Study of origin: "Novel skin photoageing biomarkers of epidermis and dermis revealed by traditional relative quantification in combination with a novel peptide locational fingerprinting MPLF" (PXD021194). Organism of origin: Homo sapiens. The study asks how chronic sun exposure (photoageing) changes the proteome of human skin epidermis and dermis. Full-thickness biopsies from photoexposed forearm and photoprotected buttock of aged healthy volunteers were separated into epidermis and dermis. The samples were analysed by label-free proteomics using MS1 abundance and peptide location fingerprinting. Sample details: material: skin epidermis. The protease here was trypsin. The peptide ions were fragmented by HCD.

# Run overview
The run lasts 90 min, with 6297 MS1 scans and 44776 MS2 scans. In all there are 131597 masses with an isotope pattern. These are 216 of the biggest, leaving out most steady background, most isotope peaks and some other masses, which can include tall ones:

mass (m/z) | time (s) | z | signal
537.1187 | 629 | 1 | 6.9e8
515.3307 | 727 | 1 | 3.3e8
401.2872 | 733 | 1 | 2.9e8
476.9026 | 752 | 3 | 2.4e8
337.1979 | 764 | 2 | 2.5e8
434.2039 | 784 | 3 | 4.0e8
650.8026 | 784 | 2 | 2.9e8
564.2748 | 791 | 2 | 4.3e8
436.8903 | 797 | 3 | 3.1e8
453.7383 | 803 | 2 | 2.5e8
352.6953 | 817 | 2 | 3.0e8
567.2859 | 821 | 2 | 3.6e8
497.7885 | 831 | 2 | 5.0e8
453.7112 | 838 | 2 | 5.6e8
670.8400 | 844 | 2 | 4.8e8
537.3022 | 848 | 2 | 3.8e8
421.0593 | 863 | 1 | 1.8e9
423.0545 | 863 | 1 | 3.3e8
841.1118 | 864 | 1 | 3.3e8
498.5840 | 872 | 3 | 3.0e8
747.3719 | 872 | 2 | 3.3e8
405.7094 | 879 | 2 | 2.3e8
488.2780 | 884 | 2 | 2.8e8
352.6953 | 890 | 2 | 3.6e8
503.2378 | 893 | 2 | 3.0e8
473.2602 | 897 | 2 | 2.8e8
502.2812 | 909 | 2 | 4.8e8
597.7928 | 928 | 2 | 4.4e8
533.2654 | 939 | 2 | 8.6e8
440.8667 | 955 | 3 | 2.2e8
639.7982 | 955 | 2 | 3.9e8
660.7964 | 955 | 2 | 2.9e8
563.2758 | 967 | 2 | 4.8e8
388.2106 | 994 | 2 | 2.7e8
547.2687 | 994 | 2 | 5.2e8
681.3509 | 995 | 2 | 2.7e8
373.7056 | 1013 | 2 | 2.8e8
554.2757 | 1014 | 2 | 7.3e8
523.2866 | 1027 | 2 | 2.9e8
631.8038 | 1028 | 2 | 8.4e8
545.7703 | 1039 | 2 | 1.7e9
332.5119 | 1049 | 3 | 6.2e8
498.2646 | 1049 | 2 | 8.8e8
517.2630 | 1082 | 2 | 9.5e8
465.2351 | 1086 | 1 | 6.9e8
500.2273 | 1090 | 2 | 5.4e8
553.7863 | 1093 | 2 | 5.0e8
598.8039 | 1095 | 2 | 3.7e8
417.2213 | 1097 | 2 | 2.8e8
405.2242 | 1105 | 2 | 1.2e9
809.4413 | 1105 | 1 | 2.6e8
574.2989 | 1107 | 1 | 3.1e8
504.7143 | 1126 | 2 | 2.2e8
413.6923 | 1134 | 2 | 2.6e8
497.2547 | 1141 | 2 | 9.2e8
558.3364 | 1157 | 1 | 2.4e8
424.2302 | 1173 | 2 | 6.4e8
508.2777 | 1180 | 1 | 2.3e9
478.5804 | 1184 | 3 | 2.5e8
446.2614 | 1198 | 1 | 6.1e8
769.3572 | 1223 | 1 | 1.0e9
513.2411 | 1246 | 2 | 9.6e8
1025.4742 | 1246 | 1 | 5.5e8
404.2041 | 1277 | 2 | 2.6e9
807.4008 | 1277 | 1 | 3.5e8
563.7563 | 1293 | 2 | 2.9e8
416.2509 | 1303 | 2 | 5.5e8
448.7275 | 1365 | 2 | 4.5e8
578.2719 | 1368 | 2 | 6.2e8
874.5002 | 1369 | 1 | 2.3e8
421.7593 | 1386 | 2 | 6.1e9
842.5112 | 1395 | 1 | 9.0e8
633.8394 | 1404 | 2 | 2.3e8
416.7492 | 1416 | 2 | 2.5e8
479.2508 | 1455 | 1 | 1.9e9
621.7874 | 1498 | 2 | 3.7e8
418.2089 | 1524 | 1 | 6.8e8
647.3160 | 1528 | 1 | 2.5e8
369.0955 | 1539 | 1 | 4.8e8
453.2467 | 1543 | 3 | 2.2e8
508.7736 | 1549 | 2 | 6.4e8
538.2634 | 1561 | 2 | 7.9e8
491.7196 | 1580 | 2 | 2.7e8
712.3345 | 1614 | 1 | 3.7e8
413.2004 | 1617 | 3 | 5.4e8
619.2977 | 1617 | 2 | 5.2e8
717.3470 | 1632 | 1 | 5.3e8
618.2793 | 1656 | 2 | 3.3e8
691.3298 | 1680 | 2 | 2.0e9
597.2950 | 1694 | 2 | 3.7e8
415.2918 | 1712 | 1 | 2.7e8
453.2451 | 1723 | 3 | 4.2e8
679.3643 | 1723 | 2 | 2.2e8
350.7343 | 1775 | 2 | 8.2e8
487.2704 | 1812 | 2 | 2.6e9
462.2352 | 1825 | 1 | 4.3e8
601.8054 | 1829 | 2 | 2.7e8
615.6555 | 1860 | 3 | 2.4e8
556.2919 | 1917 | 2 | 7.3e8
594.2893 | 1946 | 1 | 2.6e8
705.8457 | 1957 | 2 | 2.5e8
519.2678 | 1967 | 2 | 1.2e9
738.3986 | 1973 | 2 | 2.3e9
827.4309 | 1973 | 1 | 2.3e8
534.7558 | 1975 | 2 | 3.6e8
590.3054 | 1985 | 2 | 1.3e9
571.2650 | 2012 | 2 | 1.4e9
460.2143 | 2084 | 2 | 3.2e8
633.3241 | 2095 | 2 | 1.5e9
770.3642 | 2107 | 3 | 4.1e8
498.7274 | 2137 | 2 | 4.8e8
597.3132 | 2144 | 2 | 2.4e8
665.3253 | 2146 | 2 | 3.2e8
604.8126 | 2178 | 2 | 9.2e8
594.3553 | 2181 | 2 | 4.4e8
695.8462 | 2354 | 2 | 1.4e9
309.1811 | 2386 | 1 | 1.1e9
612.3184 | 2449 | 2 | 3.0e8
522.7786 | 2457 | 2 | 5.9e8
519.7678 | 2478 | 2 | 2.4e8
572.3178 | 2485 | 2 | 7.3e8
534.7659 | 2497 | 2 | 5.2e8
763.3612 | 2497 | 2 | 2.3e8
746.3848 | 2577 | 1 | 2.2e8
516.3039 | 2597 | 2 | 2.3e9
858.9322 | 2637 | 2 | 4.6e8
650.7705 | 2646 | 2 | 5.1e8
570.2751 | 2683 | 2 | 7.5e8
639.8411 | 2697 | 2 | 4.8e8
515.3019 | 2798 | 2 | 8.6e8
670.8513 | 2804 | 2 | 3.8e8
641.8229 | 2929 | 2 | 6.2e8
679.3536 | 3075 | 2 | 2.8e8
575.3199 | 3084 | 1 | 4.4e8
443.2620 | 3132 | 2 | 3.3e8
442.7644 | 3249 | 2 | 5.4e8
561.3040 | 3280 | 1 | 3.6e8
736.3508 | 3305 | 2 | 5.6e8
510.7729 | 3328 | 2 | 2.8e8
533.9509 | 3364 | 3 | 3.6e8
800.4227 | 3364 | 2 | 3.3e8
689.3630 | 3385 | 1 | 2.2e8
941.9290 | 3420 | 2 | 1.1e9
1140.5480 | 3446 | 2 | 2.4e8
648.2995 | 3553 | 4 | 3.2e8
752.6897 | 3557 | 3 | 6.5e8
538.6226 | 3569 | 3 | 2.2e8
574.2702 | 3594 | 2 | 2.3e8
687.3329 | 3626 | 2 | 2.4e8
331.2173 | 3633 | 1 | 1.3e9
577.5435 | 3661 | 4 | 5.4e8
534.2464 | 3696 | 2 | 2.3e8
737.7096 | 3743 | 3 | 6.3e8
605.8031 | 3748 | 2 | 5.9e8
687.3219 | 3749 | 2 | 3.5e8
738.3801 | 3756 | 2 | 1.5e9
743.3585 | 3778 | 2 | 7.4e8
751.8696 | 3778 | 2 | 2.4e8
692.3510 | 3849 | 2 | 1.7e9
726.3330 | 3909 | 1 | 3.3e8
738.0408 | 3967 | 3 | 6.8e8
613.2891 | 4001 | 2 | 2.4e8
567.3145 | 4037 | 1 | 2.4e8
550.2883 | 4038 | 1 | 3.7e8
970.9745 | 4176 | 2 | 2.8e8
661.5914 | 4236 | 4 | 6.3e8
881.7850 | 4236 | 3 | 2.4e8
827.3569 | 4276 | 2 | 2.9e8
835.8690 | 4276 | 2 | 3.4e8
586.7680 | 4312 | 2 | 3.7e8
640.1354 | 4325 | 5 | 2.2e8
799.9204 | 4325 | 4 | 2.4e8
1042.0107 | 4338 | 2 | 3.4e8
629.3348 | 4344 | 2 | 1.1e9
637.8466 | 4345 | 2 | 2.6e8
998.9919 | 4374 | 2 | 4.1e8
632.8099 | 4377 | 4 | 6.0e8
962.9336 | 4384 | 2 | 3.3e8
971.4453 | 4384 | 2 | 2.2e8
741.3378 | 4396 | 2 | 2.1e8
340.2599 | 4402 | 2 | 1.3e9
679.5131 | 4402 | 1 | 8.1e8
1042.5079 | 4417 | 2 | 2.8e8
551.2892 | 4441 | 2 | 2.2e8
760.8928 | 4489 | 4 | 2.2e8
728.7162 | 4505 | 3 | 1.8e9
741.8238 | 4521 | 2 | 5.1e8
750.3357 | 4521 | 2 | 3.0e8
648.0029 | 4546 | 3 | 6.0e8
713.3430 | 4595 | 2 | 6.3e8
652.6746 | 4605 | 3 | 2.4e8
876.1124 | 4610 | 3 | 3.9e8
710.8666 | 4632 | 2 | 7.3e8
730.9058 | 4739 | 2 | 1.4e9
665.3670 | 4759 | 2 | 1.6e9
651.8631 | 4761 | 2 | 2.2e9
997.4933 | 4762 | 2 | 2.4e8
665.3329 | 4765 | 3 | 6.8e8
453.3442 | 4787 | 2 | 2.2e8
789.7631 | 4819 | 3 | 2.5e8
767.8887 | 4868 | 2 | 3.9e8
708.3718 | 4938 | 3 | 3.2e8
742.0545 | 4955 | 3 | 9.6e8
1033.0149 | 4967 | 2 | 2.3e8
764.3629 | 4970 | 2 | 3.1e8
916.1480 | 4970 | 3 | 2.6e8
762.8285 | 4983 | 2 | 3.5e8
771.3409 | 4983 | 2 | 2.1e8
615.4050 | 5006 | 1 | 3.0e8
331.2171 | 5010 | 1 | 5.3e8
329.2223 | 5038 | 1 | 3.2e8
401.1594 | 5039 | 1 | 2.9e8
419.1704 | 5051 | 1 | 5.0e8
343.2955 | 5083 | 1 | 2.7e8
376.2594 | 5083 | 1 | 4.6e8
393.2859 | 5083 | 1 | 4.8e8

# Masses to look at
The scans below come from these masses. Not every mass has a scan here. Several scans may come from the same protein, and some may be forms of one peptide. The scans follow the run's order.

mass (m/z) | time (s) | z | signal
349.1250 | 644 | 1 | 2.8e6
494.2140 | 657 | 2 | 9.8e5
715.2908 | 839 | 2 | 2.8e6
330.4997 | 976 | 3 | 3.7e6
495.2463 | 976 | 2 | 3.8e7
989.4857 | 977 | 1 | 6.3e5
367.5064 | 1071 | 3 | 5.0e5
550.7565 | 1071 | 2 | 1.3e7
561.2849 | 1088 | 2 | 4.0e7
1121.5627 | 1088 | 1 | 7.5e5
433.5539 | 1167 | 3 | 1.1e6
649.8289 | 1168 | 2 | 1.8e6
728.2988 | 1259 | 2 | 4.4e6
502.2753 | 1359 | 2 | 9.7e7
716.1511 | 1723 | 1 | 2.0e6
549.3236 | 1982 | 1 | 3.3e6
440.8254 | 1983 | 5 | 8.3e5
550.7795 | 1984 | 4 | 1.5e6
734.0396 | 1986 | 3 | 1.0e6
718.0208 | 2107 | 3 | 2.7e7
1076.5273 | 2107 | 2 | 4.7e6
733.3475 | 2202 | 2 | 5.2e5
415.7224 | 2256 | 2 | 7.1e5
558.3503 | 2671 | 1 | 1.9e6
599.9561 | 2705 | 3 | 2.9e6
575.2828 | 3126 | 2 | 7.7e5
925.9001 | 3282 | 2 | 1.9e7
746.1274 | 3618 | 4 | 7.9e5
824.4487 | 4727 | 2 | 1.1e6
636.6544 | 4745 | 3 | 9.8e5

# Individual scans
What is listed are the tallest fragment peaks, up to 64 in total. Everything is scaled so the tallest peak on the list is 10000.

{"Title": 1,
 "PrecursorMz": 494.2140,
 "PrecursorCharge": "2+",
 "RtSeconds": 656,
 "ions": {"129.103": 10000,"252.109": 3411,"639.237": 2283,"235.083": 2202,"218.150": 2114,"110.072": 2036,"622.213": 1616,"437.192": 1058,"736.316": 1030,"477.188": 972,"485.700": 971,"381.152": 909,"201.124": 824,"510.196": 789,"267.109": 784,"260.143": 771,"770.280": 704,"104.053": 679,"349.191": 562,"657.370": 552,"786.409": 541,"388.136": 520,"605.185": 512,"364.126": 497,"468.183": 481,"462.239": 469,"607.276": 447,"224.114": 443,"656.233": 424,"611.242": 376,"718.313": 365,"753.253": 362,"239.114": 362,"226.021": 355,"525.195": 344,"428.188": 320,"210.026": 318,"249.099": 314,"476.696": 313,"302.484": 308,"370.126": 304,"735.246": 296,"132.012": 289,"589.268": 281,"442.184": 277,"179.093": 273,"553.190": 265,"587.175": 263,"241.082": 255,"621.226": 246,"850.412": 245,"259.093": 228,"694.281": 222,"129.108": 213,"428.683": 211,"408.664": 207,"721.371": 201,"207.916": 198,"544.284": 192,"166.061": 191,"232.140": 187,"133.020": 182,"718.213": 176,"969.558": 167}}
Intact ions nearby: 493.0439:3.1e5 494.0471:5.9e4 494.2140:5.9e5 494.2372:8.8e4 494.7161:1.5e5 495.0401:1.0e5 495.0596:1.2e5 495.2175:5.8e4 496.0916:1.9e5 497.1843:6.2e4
Candidate: NHEEEMKA
Probability correct: 0.99
Protein: Keratin, type I cytoskeletal 27 (KRT27, Q7Z3Y8) (or a close relative)
Fragment annotation: 218.150 is y2; 349.191 is y3; 607.276 is y5; 736.316 is y6; 437.192 is y7 2+; 252.109 is b2; 381.152 is b3; 510.196 is b4; 639.237 is b5; 770.280 is b6; 201.124 is y2-NH3; 589.268 is y5-H2O; 718.313 is y6-H2O; 428.188 is y7-H2O 2+; 428.683 is y7-NH3 2+; 235.083 is b2-NH3; 364.126 is b3-NH3; 621.226 is b5-H2O; 622.213 is b5-NH3; 753.253 is b6-NH3; 224.114 is a2; 611.242 is a5; 485.700 is precursor-NH3 2+; 239.114 is int HE-CO; 241.082 is int EE-H2O; 249.099 is int HE-H2O; 259.093 is int EE; 260.143 is int MK; 267.109 is int HE; 370.126 is int EEE-H2O; 388.136 is int EEE; 525.195 is int HEEE; 104.053 is Imm-M; 110.072 is Imm-H

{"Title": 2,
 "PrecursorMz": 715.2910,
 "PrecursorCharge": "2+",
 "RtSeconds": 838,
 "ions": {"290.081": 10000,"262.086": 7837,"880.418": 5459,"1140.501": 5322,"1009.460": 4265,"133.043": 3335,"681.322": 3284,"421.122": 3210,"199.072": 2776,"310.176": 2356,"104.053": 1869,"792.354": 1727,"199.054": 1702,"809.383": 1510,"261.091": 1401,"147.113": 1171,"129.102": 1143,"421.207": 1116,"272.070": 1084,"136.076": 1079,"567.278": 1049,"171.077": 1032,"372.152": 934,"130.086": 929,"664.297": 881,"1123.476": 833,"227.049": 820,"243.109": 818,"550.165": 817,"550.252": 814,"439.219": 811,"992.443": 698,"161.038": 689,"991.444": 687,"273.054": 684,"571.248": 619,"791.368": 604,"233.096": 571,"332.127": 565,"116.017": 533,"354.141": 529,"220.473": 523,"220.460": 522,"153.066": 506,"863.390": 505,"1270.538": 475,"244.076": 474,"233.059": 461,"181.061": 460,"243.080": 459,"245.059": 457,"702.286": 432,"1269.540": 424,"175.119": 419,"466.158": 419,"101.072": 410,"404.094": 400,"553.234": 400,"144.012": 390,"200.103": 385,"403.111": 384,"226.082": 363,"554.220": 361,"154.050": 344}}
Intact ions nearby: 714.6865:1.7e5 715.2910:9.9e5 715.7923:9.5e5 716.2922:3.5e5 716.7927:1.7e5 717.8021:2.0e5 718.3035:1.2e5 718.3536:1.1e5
Candidate: C(+57.02)EMEAQNQEYK
Probability correct: 0.99
Protein: Keratin, type I cytoskeletal 15 (KRT15, P19012) (or a close relative)
Fragment annotation: 147.113 is y1; 310.176 is y2; 439.219 is y3; 567.278 is y4; 681.322 is y5; 809.383 is y6; 880.418 is y7; 1009.460 is y8; 1140.501 is y9; 1269.540 is y10; 290.081 is b2; 421.122 is b3; 550.165 is b4; 129.102 is y1-H2O; 130.086 is y1-NH3; 421.207 is y3-H2O; 550.252 is y4-NH3; 664.297 is y5-NH3; 791.368 is y6-H2O; 792.354 is y6-NH3; 863.390 is y7-NH3; 991.444 is y8-H2O; 992.443 is y8-NH3; 1123.476 is y9-NH3; 272.070 is b2-H2O; 403.111 is b3-H2O; 133.043 is a1; 262.086 is a2; 200.103 is int AQ; 233.096 is int EM-CO; 243.080 is int EM-H2O; 243.109 is int QN; 261.091 is int EM; 332.127 is int MEA; 354.141 is int NQE-H2O; 372.152 is int NQE; 101.072 is Imm-Q; 104.053 is Imm-M; 136.076 is Imm-Y; 1270.538 is y10 isotope

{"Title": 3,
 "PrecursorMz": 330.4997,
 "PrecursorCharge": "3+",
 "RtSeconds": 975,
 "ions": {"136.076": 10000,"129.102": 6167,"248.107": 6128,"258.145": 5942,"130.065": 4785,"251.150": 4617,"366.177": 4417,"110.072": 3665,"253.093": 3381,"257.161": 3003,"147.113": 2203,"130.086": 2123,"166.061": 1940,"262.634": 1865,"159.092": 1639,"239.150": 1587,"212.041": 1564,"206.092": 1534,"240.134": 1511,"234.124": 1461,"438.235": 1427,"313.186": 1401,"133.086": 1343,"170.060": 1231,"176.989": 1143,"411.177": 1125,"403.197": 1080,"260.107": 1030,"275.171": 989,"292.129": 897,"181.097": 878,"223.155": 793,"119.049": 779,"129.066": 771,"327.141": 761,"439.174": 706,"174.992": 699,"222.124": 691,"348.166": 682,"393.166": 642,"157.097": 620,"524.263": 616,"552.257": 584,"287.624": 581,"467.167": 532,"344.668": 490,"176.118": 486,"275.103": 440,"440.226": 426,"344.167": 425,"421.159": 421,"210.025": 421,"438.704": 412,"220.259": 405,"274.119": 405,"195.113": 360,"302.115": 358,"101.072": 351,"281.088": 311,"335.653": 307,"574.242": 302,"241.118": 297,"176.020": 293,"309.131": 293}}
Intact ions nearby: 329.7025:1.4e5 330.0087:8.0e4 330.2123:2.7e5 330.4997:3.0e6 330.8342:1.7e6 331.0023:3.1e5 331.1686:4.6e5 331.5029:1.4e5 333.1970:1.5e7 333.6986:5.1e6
Candidate: IHDWYQK
Probability correct: 0.99
Protein: Keratin, type I cytoskeletal 15 (KRT15, P19012) (or a close relative)
Fragment annotation: 147.113 is y1; 275.171 is y2; 438.235 is y3; 438.704 is y6 2+; 251.150 is b2; 366.177 is b3; 552.257 is b4; 129.102 is y1-H2O; 130.086 is y1-NH3; 257.161 is y2-H2O; 258.145 is y2-NH3; 348.166 is b3-H2O; 223.155 is a2; 524.263 is a4; 439.174 is int HDW; 101.072 is Imm-Q; 110.072 is Imm-H; 136.076 is Imm-Y; 159.092 is Imm-W

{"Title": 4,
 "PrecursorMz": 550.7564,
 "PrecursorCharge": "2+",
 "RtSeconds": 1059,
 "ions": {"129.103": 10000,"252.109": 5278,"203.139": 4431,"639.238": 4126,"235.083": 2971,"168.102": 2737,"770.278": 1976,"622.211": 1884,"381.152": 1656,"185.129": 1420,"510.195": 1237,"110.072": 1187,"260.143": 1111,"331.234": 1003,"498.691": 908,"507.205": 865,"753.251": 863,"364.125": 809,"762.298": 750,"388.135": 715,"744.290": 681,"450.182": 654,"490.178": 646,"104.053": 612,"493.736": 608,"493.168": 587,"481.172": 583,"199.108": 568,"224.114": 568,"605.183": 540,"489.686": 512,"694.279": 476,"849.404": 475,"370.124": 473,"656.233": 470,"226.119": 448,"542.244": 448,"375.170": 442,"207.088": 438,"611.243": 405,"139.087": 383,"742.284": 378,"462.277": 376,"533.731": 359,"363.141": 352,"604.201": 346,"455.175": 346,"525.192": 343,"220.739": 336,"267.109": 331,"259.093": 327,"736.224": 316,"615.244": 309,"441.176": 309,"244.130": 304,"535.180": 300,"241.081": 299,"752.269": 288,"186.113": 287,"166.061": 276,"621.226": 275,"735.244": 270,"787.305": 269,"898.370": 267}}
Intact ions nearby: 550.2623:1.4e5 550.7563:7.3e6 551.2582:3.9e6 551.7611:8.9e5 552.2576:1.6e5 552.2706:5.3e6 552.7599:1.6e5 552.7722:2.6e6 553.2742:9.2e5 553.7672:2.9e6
Compared with scan 1, the neutral mass is about 113.08 Da heavier. Recurring here: scan 1's b2, b3, b4, b5 and b6. Moved by the same mass, divided by the ion's charge: that scan's y2 to 331.234 (y3 here), y3 to 462.277 (y4 here), y6 to 849.404 (y7 here), y7 2+ to 493.736 (y8 2+ here).
Candidate: NHEEEMKAL
Probability correct: 0.99
Protein: Keratin, type I cytoskeletal 27 (KRT27, Q7Z3Y8) (or a close relative)
Fragment annotation: 203.139 is y2; 331.234 is y3; 462.277 is y4; 849.404 is y7; 493.736 is y8 2+; 252.109 is b2; 381.152 is b3; 510.195 is b4; 639.238 is b5; 770.278 is b6; 898.370 is b7; 185.129 is y2-H2O; 235.083 is b2-NH3; 363.141 is b3-H2O; 364.125 is b3-NH3; 493.168 is b4-NH3; 621.226 is b5-H2O; 622.211 is b5-NH3; 752.269 is b6-H2O; 753.251 is b6-NH3; 441.176 is b7-NH3 2+; 224.114 is a2; 611.243 is a5; 742.284 is a6; 542.244 is precursor-NH3 2+; 241.081 is int EE-H2O; 259.093 is int EE; 260.143 is int MK; 267.109 is int HE; 370.124 is int EEE-H2O; 388.135 is int EEE; 525.192 is int HEEE; 104.053 is Imm-M; 110.072 is Imm-H

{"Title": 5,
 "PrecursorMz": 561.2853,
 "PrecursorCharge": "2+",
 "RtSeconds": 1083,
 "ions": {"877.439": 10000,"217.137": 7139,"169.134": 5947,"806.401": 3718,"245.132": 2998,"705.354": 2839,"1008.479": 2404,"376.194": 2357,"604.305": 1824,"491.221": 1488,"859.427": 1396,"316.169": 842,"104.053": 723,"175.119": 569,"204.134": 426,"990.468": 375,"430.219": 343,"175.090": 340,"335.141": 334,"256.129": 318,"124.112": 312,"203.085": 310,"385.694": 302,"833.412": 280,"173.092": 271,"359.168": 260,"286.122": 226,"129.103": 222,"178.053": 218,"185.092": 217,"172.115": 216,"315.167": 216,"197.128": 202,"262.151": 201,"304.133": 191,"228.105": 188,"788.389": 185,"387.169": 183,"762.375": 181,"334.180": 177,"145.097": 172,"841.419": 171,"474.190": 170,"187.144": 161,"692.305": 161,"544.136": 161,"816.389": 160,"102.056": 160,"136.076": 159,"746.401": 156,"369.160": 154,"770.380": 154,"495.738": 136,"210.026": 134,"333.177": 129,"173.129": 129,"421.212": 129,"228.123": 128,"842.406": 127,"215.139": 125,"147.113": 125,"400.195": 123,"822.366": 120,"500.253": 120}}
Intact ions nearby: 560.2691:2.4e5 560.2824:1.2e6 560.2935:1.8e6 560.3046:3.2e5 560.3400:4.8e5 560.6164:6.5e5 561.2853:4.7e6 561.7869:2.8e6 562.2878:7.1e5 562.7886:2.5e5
Candidate: IMATTIDNSR
Probability correct: 0.99
Protein: Keratin, type I cytoskeletal 15 (KRT15, P19012) (or a close relative)
Fragment annotation: 175.119 is y1; 262.151 is y2; 376.194 is y3; 491.221 is y4; 604.305 is y5; 705.354 is y6; 806.401 is y7; 877.439 is y8; 1008.479 is y9; 245.132 is b2; 316.169 is b3; 359.168 is y3-NH3; 474.190 is y4-NH3; 788.389 is y7-H2O; 859.427 is y8-H2O; 430.219 is y8-H2O 2+; 990.468 is y9-H2O; 495.738 is y9-H2O 2+; 500.253 is b5-H2O; 842.406 is b8-H2O; 217.137 is a2; 145.097 is int AT-CO; 173.092 is int AT; 175.090 is int MA-CO; 187.144 is int TI-CO; 197.128 is int TI-H2O; 203.085 is int MA; 215.139 is int TI; 286.122 is int MAT-H2O; 304.133 is int MAT; 104.053 is Imm-M

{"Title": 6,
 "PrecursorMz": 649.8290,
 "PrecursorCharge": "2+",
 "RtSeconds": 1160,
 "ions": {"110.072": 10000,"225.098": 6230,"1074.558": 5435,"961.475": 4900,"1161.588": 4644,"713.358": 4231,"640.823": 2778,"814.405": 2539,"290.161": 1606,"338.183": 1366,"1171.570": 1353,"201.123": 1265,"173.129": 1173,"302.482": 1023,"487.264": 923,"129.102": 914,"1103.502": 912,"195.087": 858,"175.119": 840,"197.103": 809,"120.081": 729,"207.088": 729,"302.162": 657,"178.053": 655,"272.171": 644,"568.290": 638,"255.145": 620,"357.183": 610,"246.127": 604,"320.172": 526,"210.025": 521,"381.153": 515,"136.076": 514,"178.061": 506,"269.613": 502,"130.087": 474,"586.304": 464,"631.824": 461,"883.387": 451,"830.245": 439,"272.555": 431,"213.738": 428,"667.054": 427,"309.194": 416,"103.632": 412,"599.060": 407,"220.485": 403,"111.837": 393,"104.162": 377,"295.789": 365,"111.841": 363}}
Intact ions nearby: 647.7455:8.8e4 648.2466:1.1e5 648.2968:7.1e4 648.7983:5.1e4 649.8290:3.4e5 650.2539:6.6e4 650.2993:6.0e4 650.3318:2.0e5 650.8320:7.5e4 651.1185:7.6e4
Candidate: HSIFTPETNPR
Probability correct: 0.99
Protein: Plasminogen (PLG, P00747)
Fragment annotation: 175.119 is y1; 272.171 is y2; 487.264 is y4; 713.358 is y6; 357.183 is y6 2+; 814.405 is y7; 961.475 is y8; 1074.558 is y9; 1161.588 is y10; 225.098 is b2; 338.183 is b3; 586.304 is b5; 255.145 is y2-NH3; 207.088 is b2-H2O; 320.172 is b3-H2O; 568.290 is b5-H2O; 197.103 is a2; 640.823 is precursor-H2O 2+; 173.129 is int SI-CO; 201.123 is int SI; 110.072 is Imm-H; 120.081 is Imm-F

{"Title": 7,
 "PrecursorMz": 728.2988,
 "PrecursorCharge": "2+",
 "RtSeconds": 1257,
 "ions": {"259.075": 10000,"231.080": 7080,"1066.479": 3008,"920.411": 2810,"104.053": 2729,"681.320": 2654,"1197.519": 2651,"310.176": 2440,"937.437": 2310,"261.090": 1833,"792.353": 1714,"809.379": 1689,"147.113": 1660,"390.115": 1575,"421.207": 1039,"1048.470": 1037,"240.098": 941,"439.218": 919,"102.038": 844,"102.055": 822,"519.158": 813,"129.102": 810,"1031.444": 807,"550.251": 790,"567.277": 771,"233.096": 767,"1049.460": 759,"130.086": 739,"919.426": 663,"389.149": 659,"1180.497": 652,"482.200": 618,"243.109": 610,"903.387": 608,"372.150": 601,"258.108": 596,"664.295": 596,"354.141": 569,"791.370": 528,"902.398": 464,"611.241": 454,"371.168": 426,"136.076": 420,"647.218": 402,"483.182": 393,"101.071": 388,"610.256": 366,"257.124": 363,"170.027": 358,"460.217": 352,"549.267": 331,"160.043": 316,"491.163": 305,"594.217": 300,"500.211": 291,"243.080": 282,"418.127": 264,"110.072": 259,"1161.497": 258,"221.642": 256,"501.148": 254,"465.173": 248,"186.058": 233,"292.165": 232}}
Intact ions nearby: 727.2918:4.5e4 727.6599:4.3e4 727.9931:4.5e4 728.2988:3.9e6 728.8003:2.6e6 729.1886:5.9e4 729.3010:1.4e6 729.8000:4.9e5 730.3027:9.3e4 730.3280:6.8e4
Compared with scan 2, this peptide measures about 26.02 Da heavier. Recurring here: scan 2's y1, y2, y3, y4, y5 and y6.
Candidate: (+26.02)-C(+57.02)EMEAQNQEYK
Probability correct: 0.90
Protein: Keratin, type I cytoskeletal 15 (KRT15, P19012) (or a close relative)
Fragment annotation: 147.113 is y1; 310.176 is y2; 439.218 is y3; 567.277 is y4; 681.320 is y5; 809.379 is y6; 647.218 is b5; 129.102 is y1-H2O; 130.086 is y1-NH3; 292.165 is y2-H2O; 421.207 is y3-H2O; 549.267 is y4-H2O; 550.251 is y4-NH3; 664.295 is y5-NH3; 791.370 is y6-H2O; 792.353 is y6-NH3; 354.141 is int NQE-H2O; 371.168 is int QNQ; 372.150 is int NQE; 500.211 is int QNQE; 101.071 is Imm-Q; 102.055 is Imm-E; 104.053 is Imm-M; 136.076 is Imm-Y

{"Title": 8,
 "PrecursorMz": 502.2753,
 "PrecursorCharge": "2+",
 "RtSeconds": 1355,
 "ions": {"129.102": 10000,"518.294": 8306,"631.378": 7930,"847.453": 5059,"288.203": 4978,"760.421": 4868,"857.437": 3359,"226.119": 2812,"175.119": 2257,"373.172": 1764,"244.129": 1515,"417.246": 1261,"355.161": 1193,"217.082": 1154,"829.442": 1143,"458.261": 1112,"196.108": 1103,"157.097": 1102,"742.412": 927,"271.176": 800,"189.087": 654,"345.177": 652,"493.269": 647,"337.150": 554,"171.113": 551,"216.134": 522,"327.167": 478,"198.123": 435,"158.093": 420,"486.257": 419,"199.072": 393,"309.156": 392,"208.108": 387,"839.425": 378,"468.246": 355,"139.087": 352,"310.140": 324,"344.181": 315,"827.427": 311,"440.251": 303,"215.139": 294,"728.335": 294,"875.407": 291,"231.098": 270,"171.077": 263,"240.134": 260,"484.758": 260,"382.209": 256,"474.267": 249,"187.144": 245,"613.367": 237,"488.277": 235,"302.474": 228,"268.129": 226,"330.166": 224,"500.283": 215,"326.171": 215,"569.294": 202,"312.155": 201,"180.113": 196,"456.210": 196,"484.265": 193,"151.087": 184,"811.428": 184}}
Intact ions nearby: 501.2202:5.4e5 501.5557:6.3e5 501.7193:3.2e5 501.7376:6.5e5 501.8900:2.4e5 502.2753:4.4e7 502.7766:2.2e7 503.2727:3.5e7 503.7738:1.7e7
Candidate: KDELTEIR
Probability correct: 0.65
Lower-ranked matches: KEDLTEIR - 0.10; something else - 0.25
Fragment annotation for the first candidate: 175.119 is y1; 288.203 is y2; 417.246 is y3; 518.294 is y4; 631.378 is y5; 760.421 is y6; 244.129 is b2; 373.172 is b3; 486.257 is b4; 158.093 is y1-NH3; 271.176 is y2-NH3; 500.283 is y4-H2O; 613.367 is y5-H2O; 742.412 is y6-H2O; 857.437 is y7-H2O; 226.119 is b2-H2O; 355.161 is b3-H2O; 468.246 is b4-H2O; 569.294 is b5-H2O; 216.134 is a2; 345.177 is a3; 458.261 is a4; 493.269 is precursor-H2O 2+; 187.144 is int LT-CO; 215.139 is int LT; 231.098 is int TE; 326.171 is int ELT-H2O; 344.181 is int ELT

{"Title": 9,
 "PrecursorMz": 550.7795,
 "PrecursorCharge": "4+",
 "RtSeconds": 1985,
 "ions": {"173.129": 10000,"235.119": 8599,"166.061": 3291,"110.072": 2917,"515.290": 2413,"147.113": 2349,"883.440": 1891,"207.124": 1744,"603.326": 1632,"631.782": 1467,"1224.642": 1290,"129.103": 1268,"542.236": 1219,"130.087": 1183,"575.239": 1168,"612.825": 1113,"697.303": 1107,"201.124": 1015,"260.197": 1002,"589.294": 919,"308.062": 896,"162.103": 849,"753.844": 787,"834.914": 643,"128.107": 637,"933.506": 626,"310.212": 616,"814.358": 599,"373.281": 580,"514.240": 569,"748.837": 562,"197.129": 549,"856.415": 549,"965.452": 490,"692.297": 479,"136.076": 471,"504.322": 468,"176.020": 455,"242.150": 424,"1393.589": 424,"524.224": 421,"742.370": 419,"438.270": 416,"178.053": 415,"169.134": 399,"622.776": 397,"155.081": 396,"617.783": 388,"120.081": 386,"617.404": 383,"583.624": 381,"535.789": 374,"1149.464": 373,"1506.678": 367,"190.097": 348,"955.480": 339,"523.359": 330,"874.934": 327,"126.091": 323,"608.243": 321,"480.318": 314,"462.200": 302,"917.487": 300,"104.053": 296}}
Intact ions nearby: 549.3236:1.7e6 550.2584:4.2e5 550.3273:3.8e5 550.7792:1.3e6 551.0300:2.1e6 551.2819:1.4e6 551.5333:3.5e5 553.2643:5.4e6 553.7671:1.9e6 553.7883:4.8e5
Candidate: SIPHPGYSHPGHSNDLMLIK
Probability correct: 0.99
Protein: Kallikrein-5 (KLK5, Q9Y337)
Fragment annotation: 147.113 is y1; 260.197 is y2; 373.281 is y3; 504.322 is y4; 617.404 is y5; 933.506 is y8; 535.789 is y9 2+; 1224.642 is y11; 612.825 is y11 2+; 834.914 is y15 2+; 883.440 is y16 2+; 589.294 is y16 3+; 201.124 is b2; 129.103 is y1-H2O; 130.087 is y1-NH3; 874.934 is y16-NH3 2+; 173.129 is a2; 155.081 is int PG; 207.124 is int PH-CO; 235.119 is int PH; 542.236 is int PGYSH; 608.243 is int PGHSND; 104.053 is Imm-M; 110.072 is Imm-H; 136.076 is Imm-Y

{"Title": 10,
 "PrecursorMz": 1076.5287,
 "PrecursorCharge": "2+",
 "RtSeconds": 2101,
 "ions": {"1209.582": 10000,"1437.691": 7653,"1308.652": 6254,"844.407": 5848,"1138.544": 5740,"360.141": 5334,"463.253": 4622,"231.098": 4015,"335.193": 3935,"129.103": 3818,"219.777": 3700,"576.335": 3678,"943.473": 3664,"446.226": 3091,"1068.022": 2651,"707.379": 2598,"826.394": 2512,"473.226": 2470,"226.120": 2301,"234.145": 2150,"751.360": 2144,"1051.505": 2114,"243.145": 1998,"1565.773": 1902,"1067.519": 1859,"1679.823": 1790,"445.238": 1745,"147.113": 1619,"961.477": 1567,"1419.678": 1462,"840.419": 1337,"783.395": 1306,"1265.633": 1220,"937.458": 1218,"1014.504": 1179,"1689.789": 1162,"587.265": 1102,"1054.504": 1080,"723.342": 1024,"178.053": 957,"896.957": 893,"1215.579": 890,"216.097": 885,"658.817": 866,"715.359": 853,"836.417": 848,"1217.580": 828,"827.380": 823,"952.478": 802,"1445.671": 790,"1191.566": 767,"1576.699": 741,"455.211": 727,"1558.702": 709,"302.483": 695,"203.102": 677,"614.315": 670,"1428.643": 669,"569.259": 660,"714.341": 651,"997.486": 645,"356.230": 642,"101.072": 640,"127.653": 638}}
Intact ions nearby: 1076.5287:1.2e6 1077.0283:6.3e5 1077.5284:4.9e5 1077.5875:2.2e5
Candidate: TEELNKEVASNTEMIQTSK
Probability correct: 0.99
Protein: Keratin, type I cytoskeletal 15 (KRT15, P19012) (or a close relative)
Fragment annotation: 147.113 is y1; 234.145 is y2; 335.193 is y3; 463.253 is y4; 576.335 is y5; 707.379 is y6; 836.417 is y7; 937.458 is y8; 1051.505 is y9; 1138.544 is y10; 1209.582 is y11; 1308.652 is y12; 1437.691 is y13; 1565.773 is y14; 783.395 is y14 2+; 1679.823 is y15; 840.419 is y15 2+; 896.957 is y16 2+; 961.477 is y17 2+; 231.098 is b2; 360.141 is b3; 473.226 is b4; 587.265 is b5; 715.359 is b6; 844.407 is b7; 943.473 is b8; 1014.504 is b9; 1215.579 is b11; 658.817 is b12 2+; 1445.671 is b13; 723.342 is b13 2+; 1576.699 is b14; 1689.789 is b15; 129.103 is y1-H2O; 445.238 is y4-H2O; 446.226 is y4-NH3; 1191.566 is y11-H2O; 1419.678 is y13-H2O; 952.478 is y17-H2O 2+; 455.211 is b4-H2O; 569.259 is b5-H2O; 826.394 is b7-H2O; 827.380 is b7-NH3; 997.486 is b9-NH3; 1428.643 is b13-NH3; 714.341 is b13-H2O 2+; 1558.702 is b14-H2O; 203.102 is a2; 1067.519 is precursor-H2O 2+; 1068.022 is precursor-NH3 2+; 216.097 is int NT; 243.145 is int NK; 356.230 is int LNK; 101.072 is Imm-Q

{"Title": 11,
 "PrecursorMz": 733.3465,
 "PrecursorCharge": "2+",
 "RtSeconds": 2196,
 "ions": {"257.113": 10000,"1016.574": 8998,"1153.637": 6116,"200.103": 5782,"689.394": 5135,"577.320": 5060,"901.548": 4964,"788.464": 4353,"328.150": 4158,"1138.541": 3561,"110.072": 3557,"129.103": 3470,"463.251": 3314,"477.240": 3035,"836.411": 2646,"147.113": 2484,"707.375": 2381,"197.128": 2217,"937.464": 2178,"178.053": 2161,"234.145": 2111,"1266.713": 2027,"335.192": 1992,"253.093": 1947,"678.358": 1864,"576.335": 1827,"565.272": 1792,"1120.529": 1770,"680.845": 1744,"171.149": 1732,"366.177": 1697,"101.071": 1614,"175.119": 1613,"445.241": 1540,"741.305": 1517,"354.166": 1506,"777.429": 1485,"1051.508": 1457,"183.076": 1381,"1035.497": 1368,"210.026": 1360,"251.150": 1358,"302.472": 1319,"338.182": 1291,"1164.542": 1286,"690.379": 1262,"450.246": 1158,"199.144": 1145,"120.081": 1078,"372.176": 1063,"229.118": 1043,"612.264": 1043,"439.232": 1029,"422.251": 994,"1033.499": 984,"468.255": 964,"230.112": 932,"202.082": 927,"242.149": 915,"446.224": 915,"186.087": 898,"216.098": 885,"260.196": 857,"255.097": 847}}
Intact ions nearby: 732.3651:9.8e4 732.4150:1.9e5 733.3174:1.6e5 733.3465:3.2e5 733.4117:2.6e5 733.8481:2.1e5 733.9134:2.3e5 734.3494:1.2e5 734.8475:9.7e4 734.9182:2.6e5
Compared with scan 10, this peptide measures about 686.36 Da lighter. The peaks in common include scan 10's y3, y4, y5, y6, y7, y8, y9 and y10. Shifted by that mass: that scan's b8 to 257.113 (b2 here).
Candidate: (+27.99)-EVASNTEMIQTSK
Probability correct: 0.90
Protein: Keratin, type I cytoskeletal 15 (KRT15, P19012) (or a close relative)
Fragment annotation: 147.113 is y1; 234.145 is y2; 335.192 is y3; 463.251 is y4; 576.335 is y5; 707.375 is y6; 836.411 is y7; 937.464 is y8; 1051.508 is y9; 1138.541 is y10; 257.113 is b2; 328.150 is b3; 129.103 is y1-H2O; 445.241 is y4-H2O; 446.224 is y4-NH3; 1033.499 is y9-H2O; 1120.529 is y10-H2O; 612.264 is b6-H2O; 741.305 is b7-H2O; 229.118 is a2; 101.071 is Imm-Q

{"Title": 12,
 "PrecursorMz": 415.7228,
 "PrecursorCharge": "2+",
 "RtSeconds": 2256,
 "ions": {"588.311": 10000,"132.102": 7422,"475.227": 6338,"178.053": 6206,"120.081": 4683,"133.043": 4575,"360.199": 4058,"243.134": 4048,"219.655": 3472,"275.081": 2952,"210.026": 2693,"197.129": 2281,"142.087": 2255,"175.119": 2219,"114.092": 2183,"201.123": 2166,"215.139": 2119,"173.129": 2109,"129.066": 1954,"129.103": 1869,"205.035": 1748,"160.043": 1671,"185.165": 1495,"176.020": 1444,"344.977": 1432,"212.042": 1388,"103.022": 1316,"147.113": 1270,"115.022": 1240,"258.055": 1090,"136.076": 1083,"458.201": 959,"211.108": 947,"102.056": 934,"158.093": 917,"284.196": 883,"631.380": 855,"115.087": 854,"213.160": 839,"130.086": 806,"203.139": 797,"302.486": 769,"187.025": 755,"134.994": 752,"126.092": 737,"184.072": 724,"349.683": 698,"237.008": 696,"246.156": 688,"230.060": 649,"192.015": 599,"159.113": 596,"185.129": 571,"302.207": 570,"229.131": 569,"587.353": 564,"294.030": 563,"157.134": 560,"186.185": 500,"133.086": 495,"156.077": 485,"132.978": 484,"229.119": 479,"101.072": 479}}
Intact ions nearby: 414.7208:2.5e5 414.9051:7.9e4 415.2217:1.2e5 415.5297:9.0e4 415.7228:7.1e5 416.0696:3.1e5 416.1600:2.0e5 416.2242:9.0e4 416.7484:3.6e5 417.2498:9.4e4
Candidate: LEIDNAR
Probability correct: 0.99
Protein: Keratin, type I cytoskeletal 15 (KRT15, P19012) (or a close relative)
Fragment annotation: 175.119 is y1; 246.156 is y2; 360.199 is y3; 475.227 is y4; 588.311 is y5; 243.134 is b2; 158.093 is y1-NH3; 229.131 is y2-NH3; 458.201 is y4-NH3; 215.139 is a2; 102.056 is Imm-E

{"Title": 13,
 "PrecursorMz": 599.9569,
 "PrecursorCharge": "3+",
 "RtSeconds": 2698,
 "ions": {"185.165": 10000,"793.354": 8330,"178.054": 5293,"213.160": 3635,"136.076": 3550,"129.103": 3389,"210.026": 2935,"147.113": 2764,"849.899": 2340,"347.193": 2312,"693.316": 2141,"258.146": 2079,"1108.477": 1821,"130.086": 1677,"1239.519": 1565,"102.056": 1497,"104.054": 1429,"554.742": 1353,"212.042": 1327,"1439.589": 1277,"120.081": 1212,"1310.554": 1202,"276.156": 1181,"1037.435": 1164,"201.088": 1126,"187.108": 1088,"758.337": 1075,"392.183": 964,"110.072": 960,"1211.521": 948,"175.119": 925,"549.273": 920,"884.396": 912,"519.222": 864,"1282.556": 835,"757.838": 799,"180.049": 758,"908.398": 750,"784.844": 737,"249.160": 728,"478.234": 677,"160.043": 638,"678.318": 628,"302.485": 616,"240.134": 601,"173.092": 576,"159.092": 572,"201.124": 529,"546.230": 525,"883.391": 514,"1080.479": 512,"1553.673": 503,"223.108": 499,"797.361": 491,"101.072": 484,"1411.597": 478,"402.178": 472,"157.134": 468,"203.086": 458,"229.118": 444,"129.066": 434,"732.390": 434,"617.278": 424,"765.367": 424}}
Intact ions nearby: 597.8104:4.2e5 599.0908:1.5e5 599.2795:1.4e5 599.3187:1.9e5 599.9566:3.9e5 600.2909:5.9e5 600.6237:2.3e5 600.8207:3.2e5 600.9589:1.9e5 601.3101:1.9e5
Candidate: VLAEMREQYEAMAEK
Probability correct: 0.99
Protein: Keratin, type I cytoskeletal 15 (KRT15, P19012) (or a close relative)
Fragment annotation: 147.113 is y1; 276.156 is y2; 347.193 is y3; 478.234 is y4; 549.273 is y5; 678.318 is y6; 693.316 is y11 2+; 757.838 is y12 2+; 793.354 is y13 2+; 849.899 is y14 2+; 213.160 is b2; 129.103 is y1-H2O; 130.086 is y1-NH3; 258.146 is y2-H2O; 1080.479 is y9-H2O; 784.844 is y13-NH3 2+; 185.165 is a2; 173.092 is int AE-CO; 201.088 is int AE; 203.086 is int AM; 101.072 is Imm-Q; 102.056 is Imm-E; 104.054 is Imm-M; 136.076 is Imm-Y; 758.337 is y12 2+ isotope

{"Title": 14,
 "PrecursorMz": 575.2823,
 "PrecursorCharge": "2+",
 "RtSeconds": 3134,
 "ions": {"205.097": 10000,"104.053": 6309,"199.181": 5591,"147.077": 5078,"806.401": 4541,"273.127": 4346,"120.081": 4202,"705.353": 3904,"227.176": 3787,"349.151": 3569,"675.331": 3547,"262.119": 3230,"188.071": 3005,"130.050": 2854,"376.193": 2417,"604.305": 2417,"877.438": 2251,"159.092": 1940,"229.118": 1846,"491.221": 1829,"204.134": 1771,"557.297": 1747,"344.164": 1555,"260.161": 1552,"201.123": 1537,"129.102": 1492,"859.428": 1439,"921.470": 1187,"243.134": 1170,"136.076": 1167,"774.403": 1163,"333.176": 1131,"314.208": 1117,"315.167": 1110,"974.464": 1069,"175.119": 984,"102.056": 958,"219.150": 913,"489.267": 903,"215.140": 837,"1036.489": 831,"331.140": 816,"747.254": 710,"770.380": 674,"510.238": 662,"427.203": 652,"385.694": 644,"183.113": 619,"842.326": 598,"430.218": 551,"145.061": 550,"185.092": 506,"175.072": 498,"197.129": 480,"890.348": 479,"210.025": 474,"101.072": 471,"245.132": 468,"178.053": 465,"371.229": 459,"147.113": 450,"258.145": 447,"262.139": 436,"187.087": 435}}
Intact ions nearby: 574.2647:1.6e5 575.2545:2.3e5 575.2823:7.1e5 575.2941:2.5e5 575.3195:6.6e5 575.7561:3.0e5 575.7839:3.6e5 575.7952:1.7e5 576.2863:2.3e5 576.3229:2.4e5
Against scan 5, the neutral mass is about 27.99 Da heavier. The peaks in common include scan 5's y1, y3, y4, y5, y6, y7 and y8. Shifted by that mass: that scan's b2 to 273.127, b3 to 344.164.
Candidate: (+27.99)-IMATTIDNSR
Probability correct: 0.80
Lower-ranked matches: something else - 0.20
Protein: Keratin, type I cytoskeletal 15 (KRT15, P19012) (or a close relative), if the peptide is right
Fragment annotation: 175.119 is y1; 376.193 is y3; 491.221 is y4; 604.305 is y5; 705.353 is y6; 806.401 is y7; 877.438 is y8; 273.127 is b2; 344.164 is b3; 859.428 is y8-H2O; 430.218 is y8-H2O 2+; 427.203 is b4-H2O; 245.132 is a2; 104.053 is Imm-M

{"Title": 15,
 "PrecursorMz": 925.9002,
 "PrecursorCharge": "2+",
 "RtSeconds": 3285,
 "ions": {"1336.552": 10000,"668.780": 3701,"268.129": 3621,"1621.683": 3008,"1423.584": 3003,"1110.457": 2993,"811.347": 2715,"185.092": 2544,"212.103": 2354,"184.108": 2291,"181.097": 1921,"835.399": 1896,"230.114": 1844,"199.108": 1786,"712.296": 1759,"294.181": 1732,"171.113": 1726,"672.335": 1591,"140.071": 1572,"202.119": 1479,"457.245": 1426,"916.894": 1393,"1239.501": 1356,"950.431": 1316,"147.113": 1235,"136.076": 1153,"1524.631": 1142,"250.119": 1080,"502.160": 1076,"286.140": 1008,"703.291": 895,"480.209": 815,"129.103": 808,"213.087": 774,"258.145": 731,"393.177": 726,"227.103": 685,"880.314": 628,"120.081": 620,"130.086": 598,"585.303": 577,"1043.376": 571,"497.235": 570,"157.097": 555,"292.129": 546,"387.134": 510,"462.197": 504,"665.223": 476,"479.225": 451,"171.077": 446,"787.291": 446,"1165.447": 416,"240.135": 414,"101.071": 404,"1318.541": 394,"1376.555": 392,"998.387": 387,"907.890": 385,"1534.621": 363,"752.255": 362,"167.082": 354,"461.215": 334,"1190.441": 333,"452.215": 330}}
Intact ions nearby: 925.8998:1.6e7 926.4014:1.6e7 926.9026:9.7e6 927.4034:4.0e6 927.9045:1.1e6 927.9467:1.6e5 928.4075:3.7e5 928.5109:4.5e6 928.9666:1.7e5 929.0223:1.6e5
Candidate: QTPTSPEC(+57.02)DYSQYFK
Probability correct: 0.99
Protein: Keratin, type I cytoskeletal 15 (KRT15, P19012) (or a close relative)
Fragment annotation: 147.113 is y1; 294.181 is y2; 457.245 is y3; 585.303 is y4; 672.335 is y5; 835.399 is y6; 950.431 is y7; 1110.457 is y8; 1239.501 is y9; 1336.552 is y10; 668.780 is y10 2+; 1423.584 is y11; 712.296 is y11 2+; 1524.631 is y12; 1621.683 is y13; 811.347 is y13 2+; 230.114 is b2; 129.103 is y1-H2O; 130.086 is y1-NH3; 1318.541 is y10-H2O; 703.291 is y11-H2O 2+; 212.103 is b2-H2O; 213.087 is b2-NH3; 497.235 is b5-H2O; 998.387 is b9-H2O; 1376.555 is b12-H2O; 101.071 is a1; 202.119 is a2; 916.894 is precursor-H2O 2+; 157.097 is int SP-CO; 167.082 is int SP-H2O; 171.113 is int TP-CO; 181.097 is int TP-H2O; 185.092 is int SP; 199.108 is int TP; 227.103 is int PE; 268.129 is int PTS-H2O; 286.140 is int PTS; 292.129 is int QY; 387.134 is int PEC(+57.02); 502.160 is int PEC(+57.02)D; 665.223 is int PEC(+57.02)DY; 752.255 is int PEC(+57.02)DYS; 120.081 is Imm-F; 136.076 is Imm-Y

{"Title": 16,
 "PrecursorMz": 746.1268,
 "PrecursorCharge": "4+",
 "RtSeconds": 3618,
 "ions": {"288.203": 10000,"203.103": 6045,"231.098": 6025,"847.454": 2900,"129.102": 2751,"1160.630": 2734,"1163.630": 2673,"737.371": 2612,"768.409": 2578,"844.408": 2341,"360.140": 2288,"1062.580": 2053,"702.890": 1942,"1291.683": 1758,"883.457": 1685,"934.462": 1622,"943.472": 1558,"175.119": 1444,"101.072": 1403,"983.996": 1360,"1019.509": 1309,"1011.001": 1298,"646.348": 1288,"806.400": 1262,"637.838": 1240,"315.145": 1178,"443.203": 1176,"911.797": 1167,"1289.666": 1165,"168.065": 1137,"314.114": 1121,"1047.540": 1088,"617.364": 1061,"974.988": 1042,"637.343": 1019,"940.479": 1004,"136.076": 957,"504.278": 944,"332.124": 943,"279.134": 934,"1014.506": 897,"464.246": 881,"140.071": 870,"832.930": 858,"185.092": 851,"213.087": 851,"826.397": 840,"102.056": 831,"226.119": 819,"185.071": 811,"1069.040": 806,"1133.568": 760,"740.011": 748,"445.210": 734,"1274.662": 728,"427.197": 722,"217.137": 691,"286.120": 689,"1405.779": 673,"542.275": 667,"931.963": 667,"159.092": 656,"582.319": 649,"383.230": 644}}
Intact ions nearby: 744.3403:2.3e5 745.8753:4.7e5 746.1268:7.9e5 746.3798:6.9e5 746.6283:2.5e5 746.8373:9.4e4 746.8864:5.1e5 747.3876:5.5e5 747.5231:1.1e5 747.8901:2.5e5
Candidate: TEELNKEVASNTEMIQTSKTEITDLR picked at isotope +1
Probability correct: 0.99
Protein: Keratin, type I cytoskeletal 15 (KRT15, P19012) (or a close relative)
Fragment annotation: 175.119 is y1; 288.203 is y2; 504.278 is y4; 617.364 is y5; 847.454 is y7; 1062.580 is y9; 1163.630 is y10; 582.319 is y10 2+; 1291.683 is y11; 646.348 is y11 2+; 702.890 is y12 2+; 768.409 is y13 2+; 832.930 is y14 2+; 883.457 is y15 2+; 940.479 is y16 2+; 983.996 is y17 2+; 1019.509 is y18 2+; 1069.040 is y19 2+; 1133.568 is y20 2+; 231.098 is b2; 360.140 is b3; 844.408 is b7; 943.472 is b8; 1014.506 is b9; 1274.662 is y11-NH3; 637.343 is y11-H2O 2+; 637.838 is y11-NH3 2+; 931.963 is y16-NH3 2+; 974.988 is y17-H2O 2+; 1011.001 is y18-NH3 2+; 213.087 is b2-H2O; 542.275 is b10-H2O 2+; 203.103 is a2; 101.072 is Imm-Q; 102.056 is Imm-E

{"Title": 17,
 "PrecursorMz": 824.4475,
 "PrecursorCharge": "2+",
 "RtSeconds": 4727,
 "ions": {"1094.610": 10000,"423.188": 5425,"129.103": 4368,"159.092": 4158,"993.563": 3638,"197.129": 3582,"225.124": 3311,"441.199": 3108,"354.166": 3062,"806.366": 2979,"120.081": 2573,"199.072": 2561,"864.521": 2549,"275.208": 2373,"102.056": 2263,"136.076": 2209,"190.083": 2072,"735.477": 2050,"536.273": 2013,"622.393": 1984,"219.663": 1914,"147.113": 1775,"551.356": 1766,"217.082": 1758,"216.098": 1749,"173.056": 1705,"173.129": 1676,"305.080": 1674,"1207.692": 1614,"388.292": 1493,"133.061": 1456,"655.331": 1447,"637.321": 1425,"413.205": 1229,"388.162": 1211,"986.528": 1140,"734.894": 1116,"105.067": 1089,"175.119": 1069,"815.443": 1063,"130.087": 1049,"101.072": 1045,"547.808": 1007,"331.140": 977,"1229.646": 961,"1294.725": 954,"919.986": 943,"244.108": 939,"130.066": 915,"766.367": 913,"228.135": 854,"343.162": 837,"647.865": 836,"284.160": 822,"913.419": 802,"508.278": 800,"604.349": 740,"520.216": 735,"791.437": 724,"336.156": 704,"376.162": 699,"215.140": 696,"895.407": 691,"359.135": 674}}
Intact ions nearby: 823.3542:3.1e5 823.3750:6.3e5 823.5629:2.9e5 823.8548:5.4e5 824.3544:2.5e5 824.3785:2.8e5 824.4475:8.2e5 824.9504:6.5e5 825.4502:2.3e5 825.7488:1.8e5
Candidate: QIEGLNEELAYLKK
Probability correct: 0.90
Protein: Keratin, type I cytoskeletal 15 (KRT15, P19012) (or a close relative)
Fragment annotation: 147.113 is y1; 275.208 is y2; 388.292 is y3; 551.356 is y4; 622.393 is y5; 735.477 is y6; 864.521 is y7; 993.563 is y8; 913.419 is b8; 129.103 is y1-H2O; 130.087 is y1-NH3; 225.124 is b2-NH3; 354.166 is b3-NH3; 766.367 is b7-H2O; 101.072 is a1; 815.443 is precursor-H2O 2+; 102.056 is Imm-E; 136.076 is Imm-Y

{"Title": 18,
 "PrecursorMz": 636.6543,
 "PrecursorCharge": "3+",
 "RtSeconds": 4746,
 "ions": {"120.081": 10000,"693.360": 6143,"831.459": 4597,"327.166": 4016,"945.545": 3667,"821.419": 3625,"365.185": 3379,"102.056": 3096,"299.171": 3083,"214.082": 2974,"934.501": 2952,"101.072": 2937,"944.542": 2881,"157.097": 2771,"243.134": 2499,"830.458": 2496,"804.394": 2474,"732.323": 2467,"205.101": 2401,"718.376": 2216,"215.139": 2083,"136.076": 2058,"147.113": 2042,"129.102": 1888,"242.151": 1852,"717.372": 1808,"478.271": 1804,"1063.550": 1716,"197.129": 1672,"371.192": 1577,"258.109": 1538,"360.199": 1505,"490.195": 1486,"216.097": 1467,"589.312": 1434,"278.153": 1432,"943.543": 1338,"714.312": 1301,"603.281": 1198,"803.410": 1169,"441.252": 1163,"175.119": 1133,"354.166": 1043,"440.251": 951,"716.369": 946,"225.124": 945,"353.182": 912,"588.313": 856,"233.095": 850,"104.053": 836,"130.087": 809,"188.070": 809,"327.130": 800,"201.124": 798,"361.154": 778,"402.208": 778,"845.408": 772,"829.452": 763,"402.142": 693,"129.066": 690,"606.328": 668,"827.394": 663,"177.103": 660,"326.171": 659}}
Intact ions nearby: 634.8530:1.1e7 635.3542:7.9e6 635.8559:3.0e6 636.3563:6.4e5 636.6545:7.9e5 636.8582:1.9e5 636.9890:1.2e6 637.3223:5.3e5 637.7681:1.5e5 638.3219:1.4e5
Candidate: TMQELEIELQSQLSMK
Probability correct: 0.99
Protein: Keratin, type I cytoskeletal 15 (KRT15, P19012) (or a close relative)
Fragment annotation: 147.113 is y1; 278.153 is y2; 365.185 is y3; 478.271 is y4; 606.328 is y5; 693.360 is y6; 821.419 is y7; 934.501 is y8; 1063.550 is y9; 233.095 is b2; 361.154 is b3; 490.195 is b4; 603.281 is b5; 732.323 is b6; 845.408 is b7; 129.102 is y1-H2O; 130.087 is y1-NH3; 588.313 is y5-H2O; 803.410 is y7-H2O; 804.394 is y7-NH3; 402.208 is y7-H2O 2+; 714.312 is b6-H2O; 827.394 is b7-H2O; 205.101 is a2; 353.182 is int QEL-H2O; 371.192 is int QEL; 101.072 is Imm-Q; 102.056 is Imm-E; 104.053 is Imm-M

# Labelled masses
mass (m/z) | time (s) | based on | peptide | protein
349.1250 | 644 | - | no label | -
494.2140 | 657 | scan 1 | NHEEEMKA | KRT27 (or a close relative)
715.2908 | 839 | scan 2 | C(+57.02)EMEAQNQEYK | KRT15 (or a close relative)
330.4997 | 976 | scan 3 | IHDWYQK | KRT15 (or a close relative)
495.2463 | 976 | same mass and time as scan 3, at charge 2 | IHDWYQK | KRT15 (or a close relative)
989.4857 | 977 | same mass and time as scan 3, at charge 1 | IHDWYQK | KRT15 (or a close relative)
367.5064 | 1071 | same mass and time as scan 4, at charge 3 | NHEEEMKAL | KRT27 (or a close relative)
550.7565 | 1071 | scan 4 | NHEEEMKAL | KRT27 (or a close relative)
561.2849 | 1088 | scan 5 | IMATTIDNSR | KRT15 (or a close relative)
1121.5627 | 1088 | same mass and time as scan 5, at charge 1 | IMATTIDNSR | KRT15 (or a close relative)
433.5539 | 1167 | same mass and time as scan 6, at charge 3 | HSIFTPETNPR | PLG
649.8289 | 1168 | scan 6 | HSIFTPETNPR | PLG
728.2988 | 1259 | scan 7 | (+26.02)-C(+57.02)EMEAQNQEYK | KRT15 (or a close relative)
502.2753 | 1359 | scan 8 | KDELTEIR (uncertain) | -
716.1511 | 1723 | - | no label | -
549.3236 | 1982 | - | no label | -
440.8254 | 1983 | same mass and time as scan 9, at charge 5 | SIPHPGYSHPGHSNDLMLIK | KLK5
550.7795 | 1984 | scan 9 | SIPHPGYSHPGHSNDLMLIK | KLK5
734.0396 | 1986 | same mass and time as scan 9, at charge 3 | SIPHPGYSHPGHSNDLMLIK | KLK5
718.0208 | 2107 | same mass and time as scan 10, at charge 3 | TEELNKEVASNTEMIQTSK | KRT15 (or a close relative)
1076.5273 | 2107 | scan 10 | TEELNKEVASNTEMIQTSK | KRT15 (or a close relative)
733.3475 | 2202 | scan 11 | (+27.99)-EVASNTEMIQTSK | KRT15 (or a close relative)
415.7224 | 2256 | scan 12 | LEIDNAR | KRT15 (or a close relative)
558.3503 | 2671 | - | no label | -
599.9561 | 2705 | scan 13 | VLAEMREQYEAMAEK | KRT15 (or a close relative)
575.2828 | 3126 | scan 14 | (+27.99)-IMATTIDNSR (uncertain) | KRT15 (or a close relative), if the peptide is right
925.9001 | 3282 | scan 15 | QTPTSPEC(+57.02)DYSQYFK | KRT15 (or a close relative)
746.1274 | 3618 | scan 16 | TEELNKEVASNTEMIQTSKTEITDLR picked at isotope +1 | KRT15 (or a close relative)
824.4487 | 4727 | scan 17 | QIEGLNEELAYLKK | KRT15 (or a close relative)
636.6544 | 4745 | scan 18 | TMQELEIELQSQLSMK | KRT15 (or a close relative)

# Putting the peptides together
- Scans 1 and 4: 2 peptides of Keratin, type I cytoskeletal 27 (KRT27, Q7Z3Y8). These scans cover residues 225-233 of its 459 residues. Each could also come from a close relative.
- Scans 2, 3, 5, 7, 10, 11, 12, 13, 15, 16, 17 and 18: 11 peptides of Keratin, type I cytoskeletal 15 (KRT15, P19012). These scans cover residues 137-158, 167-176, 179-185, 229-242, 274-288, 301-326, 328-343 and 380-390 of its 456 residues. 1 of the peptides could also come from a close relative. Scan 14 may belong here too.